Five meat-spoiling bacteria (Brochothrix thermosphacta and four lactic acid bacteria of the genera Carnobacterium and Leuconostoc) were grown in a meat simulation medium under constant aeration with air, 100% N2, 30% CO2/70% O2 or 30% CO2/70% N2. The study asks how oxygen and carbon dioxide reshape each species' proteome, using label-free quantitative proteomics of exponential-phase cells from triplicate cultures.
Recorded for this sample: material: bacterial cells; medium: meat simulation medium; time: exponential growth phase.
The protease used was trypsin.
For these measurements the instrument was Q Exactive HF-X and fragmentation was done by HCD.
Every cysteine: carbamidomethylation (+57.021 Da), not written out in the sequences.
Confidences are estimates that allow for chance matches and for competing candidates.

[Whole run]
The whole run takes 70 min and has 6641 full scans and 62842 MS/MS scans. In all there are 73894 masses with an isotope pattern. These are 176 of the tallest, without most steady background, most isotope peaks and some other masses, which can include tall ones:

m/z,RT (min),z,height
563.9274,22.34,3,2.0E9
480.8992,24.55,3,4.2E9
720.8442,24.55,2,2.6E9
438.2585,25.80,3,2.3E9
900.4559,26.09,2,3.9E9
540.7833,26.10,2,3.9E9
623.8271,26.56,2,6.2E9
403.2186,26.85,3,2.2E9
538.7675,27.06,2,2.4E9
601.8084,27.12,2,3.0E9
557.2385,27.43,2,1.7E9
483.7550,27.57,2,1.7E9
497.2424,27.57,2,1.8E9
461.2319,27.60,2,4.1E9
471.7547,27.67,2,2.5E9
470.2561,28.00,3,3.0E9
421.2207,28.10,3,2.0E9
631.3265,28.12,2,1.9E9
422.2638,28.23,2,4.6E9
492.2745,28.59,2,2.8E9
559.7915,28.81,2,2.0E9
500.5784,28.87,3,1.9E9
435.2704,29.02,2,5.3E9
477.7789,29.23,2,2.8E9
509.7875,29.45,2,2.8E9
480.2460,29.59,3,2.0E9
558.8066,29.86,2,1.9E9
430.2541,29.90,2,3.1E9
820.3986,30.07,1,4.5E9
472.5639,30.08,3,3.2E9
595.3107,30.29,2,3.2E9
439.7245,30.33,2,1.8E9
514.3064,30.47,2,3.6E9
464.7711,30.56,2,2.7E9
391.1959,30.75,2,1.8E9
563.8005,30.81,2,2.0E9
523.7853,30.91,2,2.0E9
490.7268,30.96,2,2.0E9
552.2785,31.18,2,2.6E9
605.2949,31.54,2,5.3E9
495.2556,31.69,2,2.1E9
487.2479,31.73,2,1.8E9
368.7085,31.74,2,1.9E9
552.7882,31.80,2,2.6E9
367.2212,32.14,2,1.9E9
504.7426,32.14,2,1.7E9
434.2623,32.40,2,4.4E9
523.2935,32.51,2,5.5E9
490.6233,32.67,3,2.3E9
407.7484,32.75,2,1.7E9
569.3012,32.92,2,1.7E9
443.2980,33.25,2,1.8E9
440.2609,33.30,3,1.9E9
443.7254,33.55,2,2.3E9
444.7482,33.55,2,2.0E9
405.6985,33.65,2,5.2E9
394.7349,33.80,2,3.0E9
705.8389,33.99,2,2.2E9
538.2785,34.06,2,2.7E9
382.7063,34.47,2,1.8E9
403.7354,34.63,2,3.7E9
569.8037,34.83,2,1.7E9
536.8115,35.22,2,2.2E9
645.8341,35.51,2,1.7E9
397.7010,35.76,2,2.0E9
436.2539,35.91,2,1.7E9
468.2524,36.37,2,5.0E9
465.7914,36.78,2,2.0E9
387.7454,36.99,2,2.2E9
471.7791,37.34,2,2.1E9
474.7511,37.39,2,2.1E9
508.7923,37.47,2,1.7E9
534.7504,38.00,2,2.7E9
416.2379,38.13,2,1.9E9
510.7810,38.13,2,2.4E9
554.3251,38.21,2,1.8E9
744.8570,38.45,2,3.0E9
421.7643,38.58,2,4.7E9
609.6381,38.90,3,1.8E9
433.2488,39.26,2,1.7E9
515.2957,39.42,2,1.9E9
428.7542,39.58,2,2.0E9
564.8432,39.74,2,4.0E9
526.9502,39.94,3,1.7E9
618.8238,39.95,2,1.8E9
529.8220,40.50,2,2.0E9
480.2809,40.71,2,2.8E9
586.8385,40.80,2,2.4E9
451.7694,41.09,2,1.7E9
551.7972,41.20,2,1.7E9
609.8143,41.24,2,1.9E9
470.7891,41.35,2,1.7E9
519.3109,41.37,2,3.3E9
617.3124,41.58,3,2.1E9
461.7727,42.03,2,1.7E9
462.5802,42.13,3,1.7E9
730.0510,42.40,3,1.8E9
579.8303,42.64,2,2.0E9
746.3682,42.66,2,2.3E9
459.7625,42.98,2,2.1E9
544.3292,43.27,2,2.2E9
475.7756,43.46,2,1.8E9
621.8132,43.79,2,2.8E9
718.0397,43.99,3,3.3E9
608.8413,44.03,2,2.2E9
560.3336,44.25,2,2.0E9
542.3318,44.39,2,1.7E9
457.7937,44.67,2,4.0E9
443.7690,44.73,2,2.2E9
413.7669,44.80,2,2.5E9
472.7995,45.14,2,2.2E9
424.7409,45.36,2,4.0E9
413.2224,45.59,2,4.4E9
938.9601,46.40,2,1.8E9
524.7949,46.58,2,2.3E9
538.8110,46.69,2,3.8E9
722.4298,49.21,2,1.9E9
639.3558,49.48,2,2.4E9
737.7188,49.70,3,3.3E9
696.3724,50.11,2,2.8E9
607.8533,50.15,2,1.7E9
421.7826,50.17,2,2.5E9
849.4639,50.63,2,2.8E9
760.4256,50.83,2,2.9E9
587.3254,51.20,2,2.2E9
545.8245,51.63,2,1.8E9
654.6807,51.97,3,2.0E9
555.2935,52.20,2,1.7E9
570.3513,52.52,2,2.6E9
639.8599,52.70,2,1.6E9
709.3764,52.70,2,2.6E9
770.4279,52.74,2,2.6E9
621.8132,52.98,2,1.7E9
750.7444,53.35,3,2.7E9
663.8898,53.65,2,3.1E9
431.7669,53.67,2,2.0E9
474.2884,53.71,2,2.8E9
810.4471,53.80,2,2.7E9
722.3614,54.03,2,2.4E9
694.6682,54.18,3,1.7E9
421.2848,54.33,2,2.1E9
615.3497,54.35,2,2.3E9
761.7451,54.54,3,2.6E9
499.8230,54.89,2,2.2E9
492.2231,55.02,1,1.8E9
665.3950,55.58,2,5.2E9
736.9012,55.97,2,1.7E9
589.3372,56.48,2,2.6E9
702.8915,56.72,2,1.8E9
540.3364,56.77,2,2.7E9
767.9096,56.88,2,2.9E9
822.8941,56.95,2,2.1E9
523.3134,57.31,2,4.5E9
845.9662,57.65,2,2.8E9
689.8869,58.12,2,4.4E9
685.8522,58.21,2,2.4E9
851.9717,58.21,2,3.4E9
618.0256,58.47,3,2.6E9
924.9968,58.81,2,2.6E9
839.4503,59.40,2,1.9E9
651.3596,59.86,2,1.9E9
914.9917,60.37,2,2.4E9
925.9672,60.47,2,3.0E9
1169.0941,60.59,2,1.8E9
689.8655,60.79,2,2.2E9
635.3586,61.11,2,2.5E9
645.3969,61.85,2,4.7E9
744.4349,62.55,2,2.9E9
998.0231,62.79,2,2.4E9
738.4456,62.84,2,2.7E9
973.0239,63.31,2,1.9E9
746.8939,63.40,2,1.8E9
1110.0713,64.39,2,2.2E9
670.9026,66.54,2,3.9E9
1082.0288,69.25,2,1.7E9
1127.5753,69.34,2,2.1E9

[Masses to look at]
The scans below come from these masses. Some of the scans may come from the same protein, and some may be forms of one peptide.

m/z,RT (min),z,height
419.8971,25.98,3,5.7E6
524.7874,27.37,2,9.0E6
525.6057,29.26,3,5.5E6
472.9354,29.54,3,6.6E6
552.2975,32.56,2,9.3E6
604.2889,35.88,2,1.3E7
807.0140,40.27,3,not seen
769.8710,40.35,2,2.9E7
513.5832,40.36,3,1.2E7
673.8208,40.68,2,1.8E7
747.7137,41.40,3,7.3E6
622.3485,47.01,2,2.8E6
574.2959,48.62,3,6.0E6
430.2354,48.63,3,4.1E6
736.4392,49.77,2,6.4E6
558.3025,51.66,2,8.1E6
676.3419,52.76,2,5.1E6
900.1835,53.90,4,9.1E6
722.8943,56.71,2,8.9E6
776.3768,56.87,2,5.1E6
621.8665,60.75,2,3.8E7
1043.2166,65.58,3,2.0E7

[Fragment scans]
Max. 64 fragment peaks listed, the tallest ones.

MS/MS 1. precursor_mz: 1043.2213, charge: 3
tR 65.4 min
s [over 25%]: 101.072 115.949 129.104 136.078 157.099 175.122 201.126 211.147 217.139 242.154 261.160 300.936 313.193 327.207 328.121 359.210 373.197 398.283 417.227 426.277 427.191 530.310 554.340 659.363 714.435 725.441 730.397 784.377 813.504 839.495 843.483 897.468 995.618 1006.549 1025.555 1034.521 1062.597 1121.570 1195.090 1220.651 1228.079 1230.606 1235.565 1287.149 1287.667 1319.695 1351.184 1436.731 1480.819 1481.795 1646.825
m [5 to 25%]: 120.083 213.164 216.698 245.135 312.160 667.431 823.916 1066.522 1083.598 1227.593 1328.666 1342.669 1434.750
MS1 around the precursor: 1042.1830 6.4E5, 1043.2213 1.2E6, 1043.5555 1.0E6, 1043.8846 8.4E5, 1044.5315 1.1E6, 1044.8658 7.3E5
Ranking:
1. GVVGIQIATRPDCLPDDVVDYLAELNQR at M+1	0.99
Marked peaks: 175.12 y1, 417.23 y3, 530.31 y4, 659.36 y5, 730.40 y6, 843.48 y7, 1006.55 y8, 1121.57 y9, 1220.65 y10, 1319.70 y11, 1434.75 y12, 1646.83 y14, 823.92 y14++, 1066.52 y18++, 1195.09 y20++, 1230.61 y21++, 1287.15 y22++, 1351.18 y23++, 157.10 b2, 313.19 b4, 426.28 b5, 554.34 b6, 667.43 b7, 995.62 b10, 1480.82 b14, 1342.67 y23-NH3++, 129.10 a2, 398.28 a5, 211.15 LP internal, 242.15 IQ internal, 328.12 PDD internal, 427.19 PDDV internal, 101.07 imm(Q), 136.08 imm(Y)

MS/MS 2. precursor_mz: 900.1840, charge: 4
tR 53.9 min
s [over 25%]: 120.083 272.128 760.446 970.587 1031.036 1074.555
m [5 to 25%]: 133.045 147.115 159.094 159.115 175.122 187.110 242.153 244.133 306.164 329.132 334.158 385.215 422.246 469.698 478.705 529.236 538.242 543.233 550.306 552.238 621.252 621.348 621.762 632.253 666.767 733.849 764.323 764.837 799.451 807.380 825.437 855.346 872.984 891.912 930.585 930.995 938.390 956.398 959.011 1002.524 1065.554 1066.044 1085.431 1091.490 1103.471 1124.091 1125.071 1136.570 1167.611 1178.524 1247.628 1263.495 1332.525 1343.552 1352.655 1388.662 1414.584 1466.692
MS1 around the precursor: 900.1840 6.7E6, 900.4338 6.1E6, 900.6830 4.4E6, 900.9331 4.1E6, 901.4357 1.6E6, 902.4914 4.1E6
Ranking:
1. DGTVAHGGCTFCSVSGSGDFAGDRIDPLPIQFQK at M+1	0.90
Marked peaks: 147.12 y1, 422.25 y3, 550.31 y4, 760.45 y6, 970.59 y8, 799.45 y14++, 872.98 y15++, 959.01 y17++, 1002.52 y18++, 1031.04 y19++, 1074.56 y20++, 1124.09 y21++, 1167.61 y22++, 1247.63 y23++, 855.35 b9, 956.40 b10, 478.71 b10++, 1103.47 b11, 552.24 b11++, 1263.50 b12, 632.25 b12++, 1065.55 y20-H2O++, 1066.04 y20-NH3++, 938.39 b10-H2O, 469.70 b10-H2O++, 543.23 b11-H2O++, 1332.53 b13-H2O, 666.77 b13-H2O++, 159.12 SV-CO internal, 187.11 SV internal, 242.15 IQ internal, 244.13 VSG internal, 120.08 imm(F), 133.05 imm(C(cam))

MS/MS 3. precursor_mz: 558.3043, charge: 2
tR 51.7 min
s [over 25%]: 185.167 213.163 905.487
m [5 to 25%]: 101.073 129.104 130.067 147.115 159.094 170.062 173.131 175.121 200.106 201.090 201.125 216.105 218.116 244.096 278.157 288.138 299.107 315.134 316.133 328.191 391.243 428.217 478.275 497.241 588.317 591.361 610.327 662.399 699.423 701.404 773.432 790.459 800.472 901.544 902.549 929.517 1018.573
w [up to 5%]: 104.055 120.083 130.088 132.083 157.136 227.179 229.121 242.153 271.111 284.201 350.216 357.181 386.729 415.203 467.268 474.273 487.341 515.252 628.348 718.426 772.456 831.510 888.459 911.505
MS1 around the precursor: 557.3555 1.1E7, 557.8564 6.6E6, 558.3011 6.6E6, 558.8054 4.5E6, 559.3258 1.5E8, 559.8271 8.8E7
Ranking:
1. WEVLNAIDR	0.99
Marked peaks: 175.12 y1, 474.27 y4, 588.32 y5, 701.40 y6, 800.47 y7, 929.52 y8, 316.13 b2, 415.20 b3, 911.51 y8-H2O, 288.14 a2, 159.09 imm(W)

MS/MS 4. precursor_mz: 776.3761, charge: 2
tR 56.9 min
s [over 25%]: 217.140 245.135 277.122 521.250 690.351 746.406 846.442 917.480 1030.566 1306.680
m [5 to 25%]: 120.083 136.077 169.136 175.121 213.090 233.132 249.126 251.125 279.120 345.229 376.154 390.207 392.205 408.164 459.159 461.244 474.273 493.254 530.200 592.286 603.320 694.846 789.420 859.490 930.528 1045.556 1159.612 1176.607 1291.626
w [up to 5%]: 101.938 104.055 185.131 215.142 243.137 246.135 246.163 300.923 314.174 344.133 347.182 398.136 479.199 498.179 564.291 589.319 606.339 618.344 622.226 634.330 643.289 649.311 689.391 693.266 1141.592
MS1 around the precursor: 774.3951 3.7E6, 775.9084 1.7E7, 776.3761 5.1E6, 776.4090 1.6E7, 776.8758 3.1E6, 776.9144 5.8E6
Ranking:
1. YPDMDAIGACLGIR	0.90
Marked peaks: 175.12 y1, 345.23 y3, 618.34 y5, 689.39 y6, 746.41 y7, 859.49 y8, 930.53 y9, 1045.56 y10, 1176.61 y11, 1291.63 y12, 694.85 y13++, 376.15 b3, 622.23 b5, 693.27 b6, 233.13 a2, 104.06 imm(M), 136.08 imm(Y)
Likely also present: IMFEIAGVSEEVAR (2+), giving 245.14 b2, 392.21 b3, 474.27 y4, 521.25 b4, 603.32 y5, 634.33 b5, 690.35 y6, 789.42 y7, 846.44 y8, 917.48 y9, 1030.57 y10, 1159.61 y11, 1306.68 y12

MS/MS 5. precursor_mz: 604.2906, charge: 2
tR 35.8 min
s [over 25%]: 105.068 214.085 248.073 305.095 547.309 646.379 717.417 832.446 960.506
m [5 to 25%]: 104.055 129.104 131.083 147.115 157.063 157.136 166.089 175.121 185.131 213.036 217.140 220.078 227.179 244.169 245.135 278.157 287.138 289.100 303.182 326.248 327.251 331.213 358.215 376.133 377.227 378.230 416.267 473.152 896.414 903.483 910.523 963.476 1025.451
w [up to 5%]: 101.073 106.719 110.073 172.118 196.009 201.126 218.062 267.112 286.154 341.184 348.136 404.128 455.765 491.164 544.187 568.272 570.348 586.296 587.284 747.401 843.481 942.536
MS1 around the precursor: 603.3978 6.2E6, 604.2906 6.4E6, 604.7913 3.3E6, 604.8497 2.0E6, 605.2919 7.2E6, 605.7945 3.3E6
Ranking:
1. SCGADAVMIQR	0.99
Marked peaks: 175.12 y1, 303.18 y2, 416.27 y3, 547.31 y4, 646.38 y5, 717.42 y6, 832.45 y7, 903.48 y8, 960.51 y9, 248.07 b2, 305.10 b3, 376.13 b4, 491.16 b5, 286.15 y2-NH3, 473.15 b5-H2O, 544.19 b6-H2O, 220.08 a2, 348.14 a4, 217.14 MI-CO internal, 218.06 CG internal, 245.14 MI internal, 289.10 CGA internal, 404.13 CGAD internal, 101.07 imm(Q), 104.06 imm(M)

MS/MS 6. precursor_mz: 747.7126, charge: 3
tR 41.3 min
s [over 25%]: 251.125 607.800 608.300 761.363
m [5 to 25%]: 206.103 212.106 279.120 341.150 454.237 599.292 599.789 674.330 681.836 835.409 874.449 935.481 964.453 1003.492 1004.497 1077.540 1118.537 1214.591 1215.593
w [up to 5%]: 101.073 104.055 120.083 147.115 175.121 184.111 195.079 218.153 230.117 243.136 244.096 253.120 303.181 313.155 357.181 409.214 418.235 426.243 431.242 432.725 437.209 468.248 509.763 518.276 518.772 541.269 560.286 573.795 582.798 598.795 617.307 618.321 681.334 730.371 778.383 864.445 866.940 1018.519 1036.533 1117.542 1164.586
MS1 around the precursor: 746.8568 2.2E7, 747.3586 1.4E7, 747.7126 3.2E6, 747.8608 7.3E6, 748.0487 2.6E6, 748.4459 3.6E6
Ranking:
1. LGGGGHLSNAATQIEGCTVAEAK	0.90
Marked peaks: 147.12 y1, 218.15 y2, 418.24 y4, 778.38 y7, 835.41 y8, 964.45 y9, 1077.54 y10, 864.45 b10, 432.73 b10++, 935.48 b11, 468.25 b11++, 1036.53 b12, 518.77 b12++, 1164.59 b13, 582.80 b13++, 761.36 y7-NH3, 1018.52 b12-H2O, 509.76 b12-H2O++, 573.80 b13-H2O++, 1003.49 b21-H2O++, 101.07 imm(Q)
Likely also present: MFPNELSGGEQQR (2+), giving 175.12 y1, 279.12 b2, 303.18 y2, 431.24 y3, 560.29 y4, 617.31 y5, 674.33 y6, 874.45 y8, 1117.54 y10, 1214.59 y11

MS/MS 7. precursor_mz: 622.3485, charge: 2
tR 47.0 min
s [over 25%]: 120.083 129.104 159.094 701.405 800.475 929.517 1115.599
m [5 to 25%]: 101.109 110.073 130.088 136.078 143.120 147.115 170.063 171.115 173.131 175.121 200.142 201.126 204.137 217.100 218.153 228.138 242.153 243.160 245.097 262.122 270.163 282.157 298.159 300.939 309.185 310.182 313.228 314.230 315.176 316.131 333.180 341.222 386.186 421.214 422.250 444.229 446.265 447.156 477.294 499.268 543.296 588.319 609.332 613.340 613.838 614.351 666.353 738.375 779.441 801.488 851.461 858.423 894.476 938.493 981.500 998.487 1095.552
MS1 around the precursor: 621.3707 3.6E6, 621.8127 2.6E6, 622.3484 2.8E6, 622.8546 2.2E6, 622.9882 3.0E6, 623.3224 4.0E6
Relative to scan 3, this peptide measures about 128.09 Da heavier. Shared peaks include scan 3's y1, y5, y6, y7 and y8. Moved by the same mass: that scan's b2 to 444.23 (b3 here), b3 to 543.30 (b4 here).
Ranking:
1. KWEVLNAIDR	0.90
Marked peaks: 175.12 y1, 588.32 y5, 701.41 y6, 800.48 y7, 929.52 y8, 1115.60 y9, 444.23 b3, 543.30 b4, 298.16 b2-NH3, 101.11 a1, 613.34 p-H2O++, 613.84 p-NH3++, 159.09 imm(W)
Likely also present: FTHISTGGGASLEYLEGK (3+), giving 147.12 y1, 204.14 y2, 333.18 y3, 386.19 b3, 446.27 y4, 609.33 y5, 738.38 y6, 851.46 y7, 858.42 b9, 938.49 y8

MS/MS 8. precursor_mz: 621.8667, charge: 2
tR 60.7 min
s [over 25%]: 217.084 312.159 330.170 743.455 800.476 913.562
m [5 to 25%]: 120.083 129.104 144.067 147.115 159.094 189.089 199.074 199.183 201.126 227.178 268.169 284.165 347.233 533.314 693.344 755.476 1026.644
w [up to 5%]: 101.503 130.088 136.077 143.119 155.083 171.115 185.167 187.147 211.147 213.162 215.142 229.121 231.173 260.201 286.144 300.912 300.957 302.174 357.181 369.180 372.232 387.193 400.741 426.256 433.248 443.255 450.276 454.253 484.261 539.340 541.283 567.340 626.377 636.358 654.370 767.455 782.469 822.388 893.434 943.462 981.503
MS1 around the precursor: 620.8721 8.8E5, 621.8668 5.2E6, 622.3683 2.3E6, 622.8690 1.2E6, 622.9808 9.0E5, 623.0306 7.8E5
Ranking:
1. DTIIGPLWSLK	0.99
Marked peaks: 147.12 y1, 260.20 y2, 347.23 y3, 533.31 y4, 743.46 y6, 372.23 y6++, 800.48 y7, 400.74 y7++, 913.56 y8, 1026.64 y9, 217.08 b2, 330.17 b3, 443.26 b4, 129.10 y1-H2O, 130.09 y1-NH3, 782.47 y7-H2O, 199.07 b2-H2O, 312.16 b3-H2O, 189.09 a2, 302.17 a3, 143.12 IG-CO internal, 155.08 GP internal, 171.12 IG internal, 187.15 TI-CO internal, 199.18 II-CO internal, 201.13 SL internal, 211.15 PL internal, 215.14 TI internal, 227.18 II internal, 268.17 IGP internal, 454.25 GPLW internal, 484.26 PLWS internal, 159.09 imm(W)

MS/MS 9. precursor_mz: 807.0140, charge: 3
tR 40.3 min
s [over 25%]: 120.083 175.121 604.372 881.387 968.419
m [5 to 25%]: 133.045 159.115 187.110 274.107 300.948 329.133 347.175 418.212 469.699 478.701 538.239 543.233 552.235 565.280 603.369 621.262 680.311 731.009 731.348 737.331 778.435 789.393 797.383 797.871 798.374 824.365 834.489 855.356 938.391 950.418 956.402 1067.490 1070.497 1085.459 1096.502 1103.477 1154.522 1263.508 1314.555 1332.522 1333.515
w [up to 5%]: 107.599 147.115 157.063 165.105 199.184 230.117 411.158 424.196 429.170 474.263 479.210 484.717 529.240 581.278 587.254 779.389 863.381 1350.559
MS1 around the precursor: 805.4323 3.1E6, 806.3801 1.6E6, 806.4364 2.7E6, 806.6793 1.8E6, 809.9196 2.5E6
Ranking:
1. DGTVAHGGCTFCSVSGSGDFAGDR at M+2	0.99
Marked peaks: 175.12 y1, 347.18 y3, 418.21 y4, 565.28 y5, 680.31 y6, 737.33 y7, 824.37 y8, 881.39 y9, 968.42 y10, 484.72 y10++, 1067.49 y11, 1154.52 y12, 1314.56 y13, 274.11 b3, 581.28 b6, 855.36 b9, 956.40 b10, 478.70 b10++, 1103.48 b11, 552.24 b11++, 1263.51 b12, 863.38 y9-H2O, 950.42 y10-H2O, 938.39 b10-H2O, 469.70 b10-H2O++, 1085.46 b11-H2O, 543.23 b11-H2O++, 1332.52 b13-H2O, 159.12 SV-CO internal, 187.11 SV internal, 120.08 imm(F), 133.05 imm(C(cam)), 1333.52 b13-H2O isotope

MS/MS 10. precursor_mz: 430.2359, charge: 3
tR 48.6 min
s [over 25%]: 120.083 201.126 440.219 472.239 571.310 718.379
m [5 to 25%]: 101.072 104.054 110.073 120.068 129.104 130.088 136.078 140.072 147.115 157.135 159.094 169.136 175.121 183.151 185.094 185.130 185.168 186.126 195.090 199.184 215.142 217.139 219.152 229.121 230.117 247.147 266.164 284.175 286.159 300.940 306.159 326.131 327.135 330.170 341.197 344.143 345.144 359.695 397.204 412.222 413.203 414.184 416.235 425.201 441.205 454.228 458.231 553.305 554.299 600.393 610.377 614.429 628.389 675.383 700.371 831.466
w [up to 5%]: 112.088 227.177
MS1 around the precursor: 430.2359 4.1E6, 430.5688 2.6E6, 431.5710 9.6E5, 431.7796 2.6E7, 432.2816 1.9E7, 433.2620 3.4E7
Ranking:
1. QTDLIFVMGHK	0.99
Marked peaks: 147.12 y1, 284.18 y2, 341.20 y3, 472.24 y4, 286.16 y5++, 359.70 y6++, 831.47 y7, 416.24 y7++, 230.12 b2, 345.14 b3, 458.23 b4, 571.31 b5, 718.38 b6, 129.10 y1-H2O, 130.09 y1-NH3, 266.16 y2-H2O, 454.23 y4-H2O, 327.14 b3-H2O, 440.22 b4-H2O, 441.21 b4-NH3, 553.31 b5-H2O, 700.37 b6-H2O, 101.07 a1, 195.09 GH internal, 199.18 LI-CO internal, 201.13 DL-CO internal, 219.15 FV-CO internal, 227.18 LI internal, 229.12 DL internal, 247.15 FV internal, 326.13 MGH internal, 330.17 TDL internal, 425.20 VMGH internal, 104.05 imm(M), 110.07 imm(H), 120.08 imm(F)

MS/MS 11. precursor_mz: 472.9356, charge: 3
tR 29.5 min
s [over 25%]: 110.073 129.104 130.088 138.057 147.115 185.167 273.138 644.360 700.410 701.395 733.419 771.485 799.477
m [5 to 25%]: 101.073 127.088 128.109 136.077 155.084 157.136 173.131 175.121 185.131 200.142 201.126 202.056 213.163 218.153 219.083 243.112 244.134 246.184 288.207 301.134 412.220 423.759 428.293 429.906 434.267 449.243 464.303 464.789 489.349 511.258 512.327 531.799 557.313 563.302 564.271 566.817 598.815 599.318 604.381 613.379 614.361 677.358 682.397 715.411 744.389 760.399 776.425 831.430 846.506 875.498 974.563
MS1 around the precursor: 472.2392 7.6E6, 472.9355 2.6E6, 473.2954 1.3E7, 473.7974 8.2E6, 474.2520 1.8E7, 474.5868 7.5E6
Ranking:
1. VTNQVVVIDHHR	0.90
Marked peaks: 175.12 y1, 449.24 y3, 564.27 y4, 677.36 y5, 776.43 y6, 875.50 y7, 974.56 y8, 201.13 b2, 173.13 a2, 101.07 imm(Q), 110.07 imm(H)
Likely also present: RLIETSVK (2+), giving 147.12 y1, 246.18 y2, 434.27 y4, 512.33 b4, 613.38 b5, 700.41 b6, 799.48 b7

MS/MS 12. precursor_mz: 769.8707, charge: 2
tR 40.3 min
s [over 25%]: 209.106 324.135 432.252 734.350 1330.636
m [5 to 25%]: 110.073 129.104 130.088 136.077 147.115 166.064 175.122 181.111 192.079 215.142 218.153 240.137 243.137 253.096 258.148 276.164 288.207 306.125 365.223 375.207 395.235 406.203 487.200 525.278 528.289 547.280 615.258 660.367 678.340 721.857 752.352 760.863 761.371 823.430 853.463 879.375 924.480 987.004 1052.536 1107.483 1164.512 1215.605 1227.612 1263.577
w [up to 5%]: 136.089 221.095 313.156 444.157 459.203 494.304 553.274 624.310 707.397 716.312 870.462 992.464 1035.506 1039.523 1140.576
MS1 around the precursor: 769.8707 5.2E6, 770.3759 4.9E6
Ranking:
1. AHDYQTYLDGVEK	0.99
Marked peaks: 147.12 y1, 432.25 y4, 547.28 y5, 660.37 y6, 823.43 y7, 924.48 y8, 1052.54 y9, 1215.61 y10, 1330.64 y11, 734.35 y12++, 209.11 b2, 324.14 b3, 487.20 b4, 615.26 b5, 716.31 b6, 879.38 b7, 992.46 b8, 1107.48 b9, 1164.51 b10, 1263.58 b11, 129.10 y1-H2O, 130.09 y1-NH3, 258.15 y2-H2O, 1035.51 y9-NH3, 306.13 b3-H2O, 181.11 a2, 459.20 a4, 760.86 p-H2O++, 253.10 HD internal, 110.07 imm(H), 136.08 imm(Y)

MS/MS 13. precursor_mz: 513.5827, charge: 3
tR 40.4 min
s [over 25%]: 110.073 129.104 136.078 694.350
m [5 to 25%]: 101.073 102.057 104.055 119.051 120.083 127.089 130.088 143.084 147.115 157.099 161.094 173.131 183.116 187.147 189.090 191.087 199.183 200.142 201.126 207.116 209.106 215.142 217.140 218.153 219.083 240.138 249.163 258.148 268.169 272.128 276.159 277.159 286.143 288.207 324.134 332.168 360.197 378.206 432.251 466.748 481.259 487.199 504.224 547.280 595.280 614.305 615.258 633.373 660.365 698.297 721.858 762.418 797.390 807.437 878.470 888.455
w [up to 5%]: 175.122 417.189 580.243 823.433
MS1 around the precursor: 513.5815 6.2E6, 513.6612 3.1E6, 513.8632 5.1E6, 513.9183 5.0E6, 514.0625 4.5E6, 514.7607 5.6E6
Same neutral mass as scan 12, in a different charge state and at about the same time. Shared peaks include scan 12's b3, b4, b5, y1, y4, y5, y6 and y7.
Ranking:
1. AHDYQTYLDGVEK	0.99
Marked peaks: 147.12 y1, 276.16 y2, 432.25 y4, 547.28 y5, 660.37 y6, 823.43 y7, 209.11 b2, 324.13 b3, 487.20 b4, 615.26 b5, 129.10 y1-H2O, 130.09 y1-NH3, 258.15 y2-H2O, 698.30 b6-H2O, 272.13 DGV internal, 286.14 LDG internal, 360.20 TYL-H2O internal, 378.21 TYL internal, 101.07 imm(Q), 102.06 imm(E), 110.07 imm(H), 136.08 imm(Y)

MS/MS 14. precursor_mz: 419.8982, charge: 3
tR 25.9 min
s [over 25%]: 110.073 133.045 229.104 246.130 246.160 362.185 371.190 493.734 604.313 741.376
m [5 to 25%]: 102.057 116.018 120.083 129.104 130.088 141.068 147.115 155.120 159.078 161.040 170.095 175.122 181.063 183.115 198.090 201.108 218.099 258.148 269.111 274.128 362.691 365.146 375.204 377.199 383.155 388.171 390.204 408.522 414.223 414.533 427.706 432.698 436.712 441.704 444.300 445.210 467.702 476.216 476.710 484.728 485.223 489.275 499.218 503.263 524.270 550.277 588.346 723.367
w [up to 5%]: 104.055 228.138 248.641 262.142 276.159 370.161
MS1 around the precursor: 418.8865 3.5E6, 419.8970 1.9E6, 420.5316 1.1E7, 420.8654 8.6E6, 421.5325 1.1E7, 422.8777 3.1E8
Ranking:
1. HKFEQVVNEK	0.99
Marked peaks: 147.12 y1, 276.16 y2, 390.20 y3, 489.28 y4, 588.35 y5, 129.10 y1-H2O, 130.09 y1-NH3, 258.15 y2-H2O, 524.27 b4-H2O, 414.22 p-NH3+++, 102.06 imm(E), 110.07 imm(H), 120.08 imm(F)

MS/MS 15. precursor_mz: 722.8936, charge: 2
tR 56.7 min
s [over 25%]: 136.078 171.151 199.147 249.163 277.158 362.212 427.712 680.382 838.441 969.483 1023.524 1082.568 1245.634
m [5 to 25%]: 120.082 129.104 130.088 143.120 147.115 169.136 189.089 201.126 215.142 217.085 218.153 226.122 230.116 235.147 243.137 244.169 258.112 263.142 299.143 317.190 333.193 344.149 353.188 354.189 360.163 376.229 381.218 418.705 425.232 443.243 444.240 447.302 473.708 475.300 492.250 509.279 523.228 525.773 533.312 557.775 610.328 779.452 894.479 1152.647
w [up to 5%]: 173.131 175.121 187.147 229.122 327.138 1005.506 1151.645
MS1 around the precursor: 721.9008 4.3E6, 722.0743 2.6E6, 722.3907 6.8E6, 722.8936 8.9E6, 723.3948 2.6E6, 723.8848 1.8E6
Ranking:
1. VVYLMDITQYAK at M+1	0.99
Marked peaks: 147.12 y1, 218.15 y2, 381.22 y3, 509.28 y4, 610.33 y5, 838.44 y7, 969.48 y8, 1082.57 y9, 1245.63 y10, 199.15 b2, 362.21 b3, 475.30 b4, 129.10 y1-H2O, 130.09 y1-NH3, 201.13 y2-NH3, 492.25 y4-NH3, 171.15 a2, 447.30 a4, 187.15 IT-CO internal, 215.14 IT internal, 229.12 DI internal, 230.12 TQ internal, 235.15 VY-CO internal, 249.16 YL-CO internal, 263.14 VY internal, 277.16 YL internal, 360.16 LMD internal, 376.23 VYL internal, 523.23 YLMD internal, 136.08 imm(Y)

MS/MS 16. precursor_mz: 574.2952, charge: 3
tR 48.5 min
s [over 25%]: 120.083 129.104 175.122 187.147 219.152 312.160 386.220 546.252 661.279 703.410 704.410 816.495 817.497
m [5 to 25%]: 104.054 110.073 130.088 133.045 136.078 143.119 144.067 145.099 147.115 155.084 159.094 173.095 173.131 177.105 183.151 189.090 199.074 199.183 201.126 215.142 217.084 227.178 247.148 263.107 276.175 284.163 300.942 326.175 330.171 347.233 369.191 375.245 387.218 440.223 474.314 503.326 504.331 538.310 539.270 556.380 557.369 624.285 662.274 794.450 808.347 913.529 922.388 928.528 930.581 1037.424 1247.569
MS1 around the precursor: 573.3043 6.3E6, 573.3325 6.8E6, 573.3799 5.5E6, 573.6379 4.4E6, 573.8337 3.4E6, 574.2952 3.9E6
Ranking:
1. VFKVPLDGGFDCPNR	0.99
Marked peaks: 175.12 y1, 386.22 y3, 546.25 y4, 661.28 y5, 808.35 y6, 922.39 y8, 1037.42 y9, 1247.57 y11, 624.29 y11++, 247.15 b2, 375.25 b3, 474.31 b4, 913.53 b9, 369.19 y3-NH3, 219.15 a2, 326.18 PLD internal, 440.22 PLDGG internal, 120.08 imm(F), 133.05 imm(C(cam))
Likely also present: DTIIEAGVSLK (2+), giving 147.12 y1, 217.08 b2, 330.17 b3, 347.23 y3, 503.33 y5, 703.41 y7, 816.50 y8

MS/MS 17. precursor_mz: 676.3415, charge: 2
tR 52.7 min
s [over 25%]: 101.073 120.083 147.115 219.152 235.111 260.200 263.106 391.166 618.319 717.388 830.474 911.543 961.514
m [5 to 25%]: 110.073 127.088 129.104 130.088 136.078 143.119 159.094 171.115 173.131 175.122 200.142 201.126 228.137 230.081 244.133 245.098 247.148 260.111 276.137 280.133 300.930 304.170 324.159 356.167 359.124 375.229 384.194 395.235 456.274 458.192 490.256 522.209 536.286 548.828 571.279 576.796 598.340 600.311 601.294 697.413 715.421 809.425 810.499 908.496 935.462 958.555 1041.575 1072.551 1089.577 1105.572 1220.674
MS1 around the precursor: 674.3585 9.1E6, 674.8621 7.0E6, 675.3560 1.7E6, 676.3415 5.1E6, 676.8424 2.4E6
Ranking:
1. DFQMIVQDDIK	0.99
Marked peaks: 147.12 y1, 260.20 y2, 375.23 y3, 490.26 y4, 618.32 y5, 717.39 y6, 830.47 y7, 961.51 y8, 1089.58 y9, 263.11 b2, 391.17 b3, 522.21 b4, 129.10 y1-H2O, 130.09 y1-NH3, 600.31 y5-H2O, 601.29 y5-NH3, 1072.55 y9-NH3, 536.29 y9-H2O++, 245.10 b2-H2O, 235.11 a2, 200.14 VQ-CO internal, 228.14 VQ internal, 260.11 QM internal, 276.14 FQ internal, 359.12 QDD internal, 458.19 VQDD internal, 101.07 imm(Q), 120.08 imm(F)

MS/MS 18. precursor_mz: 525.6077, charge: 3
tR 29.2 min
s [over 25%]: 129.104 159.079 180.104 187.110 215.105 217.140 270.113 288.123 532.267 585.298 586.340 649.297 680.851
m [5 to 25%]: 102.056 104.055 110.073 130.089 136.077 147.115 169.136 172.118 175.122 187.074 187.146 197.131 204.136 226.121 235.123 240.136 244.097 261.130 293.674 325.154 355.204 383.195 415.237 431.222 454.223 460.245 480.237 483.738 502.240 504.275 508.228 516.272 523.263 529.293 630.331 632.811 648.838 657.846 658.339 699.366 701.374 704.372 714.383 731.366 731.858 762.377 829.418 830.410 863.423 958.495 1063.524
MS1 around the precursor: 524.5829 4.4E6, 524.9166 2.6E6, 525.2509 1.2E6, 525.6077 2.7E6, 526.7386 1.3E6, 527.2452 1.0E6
Ranking:
1. LM(ox)QEVEKDPNISR	0.99
Marked peaks: 175.12 y1, 586.34 y5, 293.67 y5++, 701.37 y6, 415.24 y7++, 529.29 y9++, 657.85 y11++, 731.37 y12++, 261.13 b2, 585.30 y10-NH3++, 648.84 y11-H2O++, 699.37 y12-CH4SO++, 197.13 b2-CH4SO, 504.28 p-CH4SO+++, 102.06 imm(E), 104.06 imm(M)

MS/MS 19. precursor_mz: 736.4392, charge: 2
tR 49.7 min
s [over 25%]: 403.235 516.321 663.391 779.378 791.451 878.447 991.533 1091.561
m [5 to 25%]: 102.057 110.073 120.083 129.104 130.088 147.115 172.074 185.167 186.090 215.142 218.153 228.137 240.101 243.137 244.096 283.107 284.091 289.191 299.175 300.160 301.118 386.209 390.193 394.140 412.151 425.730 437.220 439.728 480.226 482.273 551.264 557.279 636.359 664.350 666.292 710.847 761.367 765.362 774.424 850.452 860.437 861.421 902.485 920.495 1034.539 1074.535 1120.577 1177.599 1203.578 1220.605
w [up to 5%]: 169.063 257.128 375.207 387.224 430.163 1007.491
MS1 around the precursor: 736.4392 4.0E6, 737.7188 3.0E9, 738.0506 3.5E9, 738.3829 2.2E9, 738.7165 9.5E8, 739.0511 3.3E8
Ranking: none found

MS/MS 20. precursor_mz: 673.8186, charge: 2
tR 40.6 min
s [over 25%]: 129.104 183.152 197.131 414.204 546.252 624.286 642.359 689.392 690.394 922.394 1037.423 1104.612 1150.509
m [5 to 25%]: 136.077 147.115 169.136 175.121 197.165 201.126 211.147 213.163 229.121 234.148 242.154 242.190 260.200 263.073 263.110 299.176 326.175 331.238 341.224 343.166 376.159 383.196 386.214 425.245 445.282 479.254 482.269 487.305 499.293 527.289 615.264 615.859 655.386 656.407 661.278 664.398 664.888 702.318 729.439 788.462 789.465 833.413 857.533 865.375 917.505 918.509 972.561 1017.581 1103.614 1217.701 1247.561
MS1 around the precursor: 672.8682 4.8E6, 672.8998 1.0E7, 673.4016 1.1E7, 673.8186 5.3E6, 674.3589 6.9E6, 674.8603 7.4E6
Compared with scan 16, the neutral mass is about 374.24 Da lighter. Recurring here: that scan's y1, y4, y5, y8, y9, y11 and y11++.
Ranking:
1. VPLDGGFDCPNR	0.99
Marked peaks: 175.12 y1, 546.25 y4, 661.28 y5, 865.38 y7, 922.39 y8, 1037.42 y9, 1150.51 y10, 1247.56 y11, 624.29 y11++, 197.13 b2, 425.25 b4, 482.27 b5, 169.14 a2, 326.18 PLD internal, 343.17 LDGG internal, 383.20 PLDG internal
Likely also present: M(ox)DIDKLEAQIR (2+), giving 263.07 b2, 376.16 b3, 487.31 y4, 729.44 y6, 857.53 y7, 972.56 y8

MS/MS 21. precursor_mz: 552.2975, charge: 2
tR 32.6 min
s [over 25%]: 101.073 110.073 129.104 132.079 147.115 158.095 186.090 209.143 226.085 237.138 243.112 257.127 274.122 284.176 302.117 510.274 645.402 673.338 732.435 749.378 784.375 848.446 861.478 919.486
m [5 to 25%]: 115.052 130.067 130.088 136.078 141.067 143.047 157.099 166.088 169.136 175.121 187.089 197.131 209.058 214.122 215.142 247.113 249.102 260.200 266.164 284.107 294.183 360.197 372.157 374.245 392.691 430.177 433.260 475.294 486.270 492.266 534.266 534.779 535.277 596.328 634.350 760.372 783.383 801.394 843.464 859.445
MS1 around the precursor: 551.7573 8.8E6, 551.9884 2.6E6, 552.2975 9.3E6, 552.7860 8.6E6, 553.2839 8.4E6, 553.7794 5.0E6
Ranking:
1. NQESGLTNIK	0.99
Marked peaks: 147.12 y1, 260.20 y2, 374.25 y3, 475.29 y4, 645.40 y6, 732.44 y7, 861.48 y8, 243.11 b2, 372.16 b3, 129.10 y1-H2O, 130.09 y1-NH3, 843.46 y8-H2O, 486.27 y9-H2O++, 226.09 b2-NH3, 101.07 imm(Q)
Likely also present: NAAVDATSDIK (2+), giving 186.09 b2, 257.13 b3, 634.35 y6, 749.38 y7, 848.45 y8, 919.49 y9

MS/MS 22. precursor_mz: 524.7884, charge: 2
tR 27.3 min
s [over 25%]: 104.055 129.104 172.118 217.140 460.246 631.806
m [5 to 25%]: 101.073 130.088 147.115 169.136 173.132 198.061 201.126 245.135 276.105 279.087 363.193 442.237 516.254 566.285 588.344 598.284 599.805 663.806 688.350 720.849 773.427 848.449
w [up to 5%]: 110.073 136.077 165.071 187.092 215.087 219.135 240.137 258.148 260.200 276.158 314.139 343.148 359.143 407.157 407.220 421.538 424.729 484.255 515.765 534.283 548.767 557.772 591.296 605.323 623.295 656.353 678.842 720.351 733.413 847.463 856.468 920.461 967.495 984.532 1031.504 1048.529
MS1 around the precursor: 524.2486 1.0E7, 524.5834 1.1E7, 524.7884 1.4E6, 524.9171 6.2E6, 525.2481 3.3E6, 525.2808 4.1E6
Ranking:
1. SLDKIESEK	0.99
Marked peaks: 147.12 y1, 276.16 y2, 363.19 y3, 605.32 y5, 733.41 y6, 848.45 y7, 424.73 y7++, 201.13 b2, 129.10 y1-H2O, 130.09 y1-NH3, 258.15 y2-H2O, 173.13 a2
Likely also present: MLMM(ox)QM(ox)GQKPSEK (3+), giving 245.14 b2, 460.25 y4, 588.34 y5, 773.43 y7, 920.46 y8, 1048.53 y9

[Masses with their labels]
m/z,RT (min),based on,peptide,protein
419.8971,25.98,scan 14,HKFEQVVNEK,TIGR01212 family radical SAM protein (A0AAW9K720)
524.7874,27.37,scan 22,SLDKIESEK,Cyclic-di-AMP phosphodiesterase (A0AAW9K1N6)
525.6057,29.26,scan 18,LM(ox)QEVEKDPNISR,Cyclic-di-AMP phosphodiesterase (A0AAW9K1N6)
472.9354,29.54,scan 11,VTNQVVVIDHHR,Cyclic-di-AMP phosphodiesterase (A0AAW9K1N6)
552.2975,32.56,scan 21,NQESGLTNIK,Cyclic-di-AMP phosphodiesterase (A0AAW9K1N6)
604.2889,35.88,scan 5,SCGADAVMIQR,Cyclic-di-AMP phosphodiesterase (A0AAW9K1N6)
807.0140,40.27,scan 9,DGTVAHGGCTFCSVSGSGDFAGDR at M+2,TIGR01212 family radical SAM protein (A0AAW9K720)
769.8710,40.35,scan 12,AHDYQTYLDGVEK,TIGR01212 family radical SAM protein (A0AAW9K720)
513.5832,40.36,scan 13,AHDYQTYLDGVEK,TIGR01212 family radical SAM protein (A0AAW9K720)
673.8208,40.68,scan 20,VPLDGGFDCPNR,TIGR01212 family radical SAM protein (A0AAW9K720)
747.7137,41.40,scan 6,LGGGGHLSNAATQIEGCTVAEAK,Cyclic-di-AMP phosphodiesterase (A0AAW9K1N6)
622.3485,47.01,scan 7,KWEVLNAIDR,TIGR01212 family radical SAM protein (A0AAW9K720)
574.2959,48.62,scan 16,VFKVPLDGGFDCPNR,TIGR01212 family radical SAM protein (A0AAW9K720)
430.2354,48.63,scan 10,QTDLIFVMGHK,Cyclic-di-AMP phosphodiesterase (A0AAW9K1N6)
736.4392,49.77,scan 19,unassigned,-
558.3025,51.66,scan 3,WEVLNAIDR,TIGR01212 family radical SAM protein (A0AAW9K720)
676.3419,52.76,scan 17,DFQMIVQDDIK,Cyclic-di-AMP phosphodiesterase (A0AAW9K1N6)
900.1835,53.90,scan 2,DGTVAHGGCTFCSVSGSGDFAGDRIDPLPIQFQK at M+1,TIGR01212 family radical SAM protein (A0AAW9K720)
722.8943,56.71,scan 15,VVYLMDITQYAK at M+1,Cyclic-di-AMP phosphodiesterase (A0AAW9K1N6)
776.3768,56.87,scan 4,YPDMDAIGACLGIR,Cyclic-di-AMP phosphodiesterase (A0AAW9K1N6)
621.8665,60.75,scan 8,DTIIGPLWSLK,TIGR01212 family radical SAM protein (A0AAW9K720)
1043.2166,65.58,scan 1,GVVGIQIATRPDCLPDDVVDYLAELNQR at M+1,TIGR01212 family radical SAM protein (A0AAW9K720)

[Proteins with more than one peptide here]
- Scans 1, 2, 3, 7, 8, 9, 12, 13, 14, 16 and 20: 10 peptides of TIGR01212 family radical SAM protein (RAK27_15315, A0AAW9K720). These scans cover residues 29-77, 111-148, 171-183 and 280-300 of its 318 residues.
- Scans 4, 5, 6, 10, 11, 15, 17, 18, 21 and 22: 10 peptides of Cyclic-di-AMP phosphodiesterase (RAK27_13895, A0AAW9K1N6). These scans cover residues 140-149, 154-176, 246-254, 347-371, 397-409, 446-457, 532-542 and 630-652 of its 667 residues.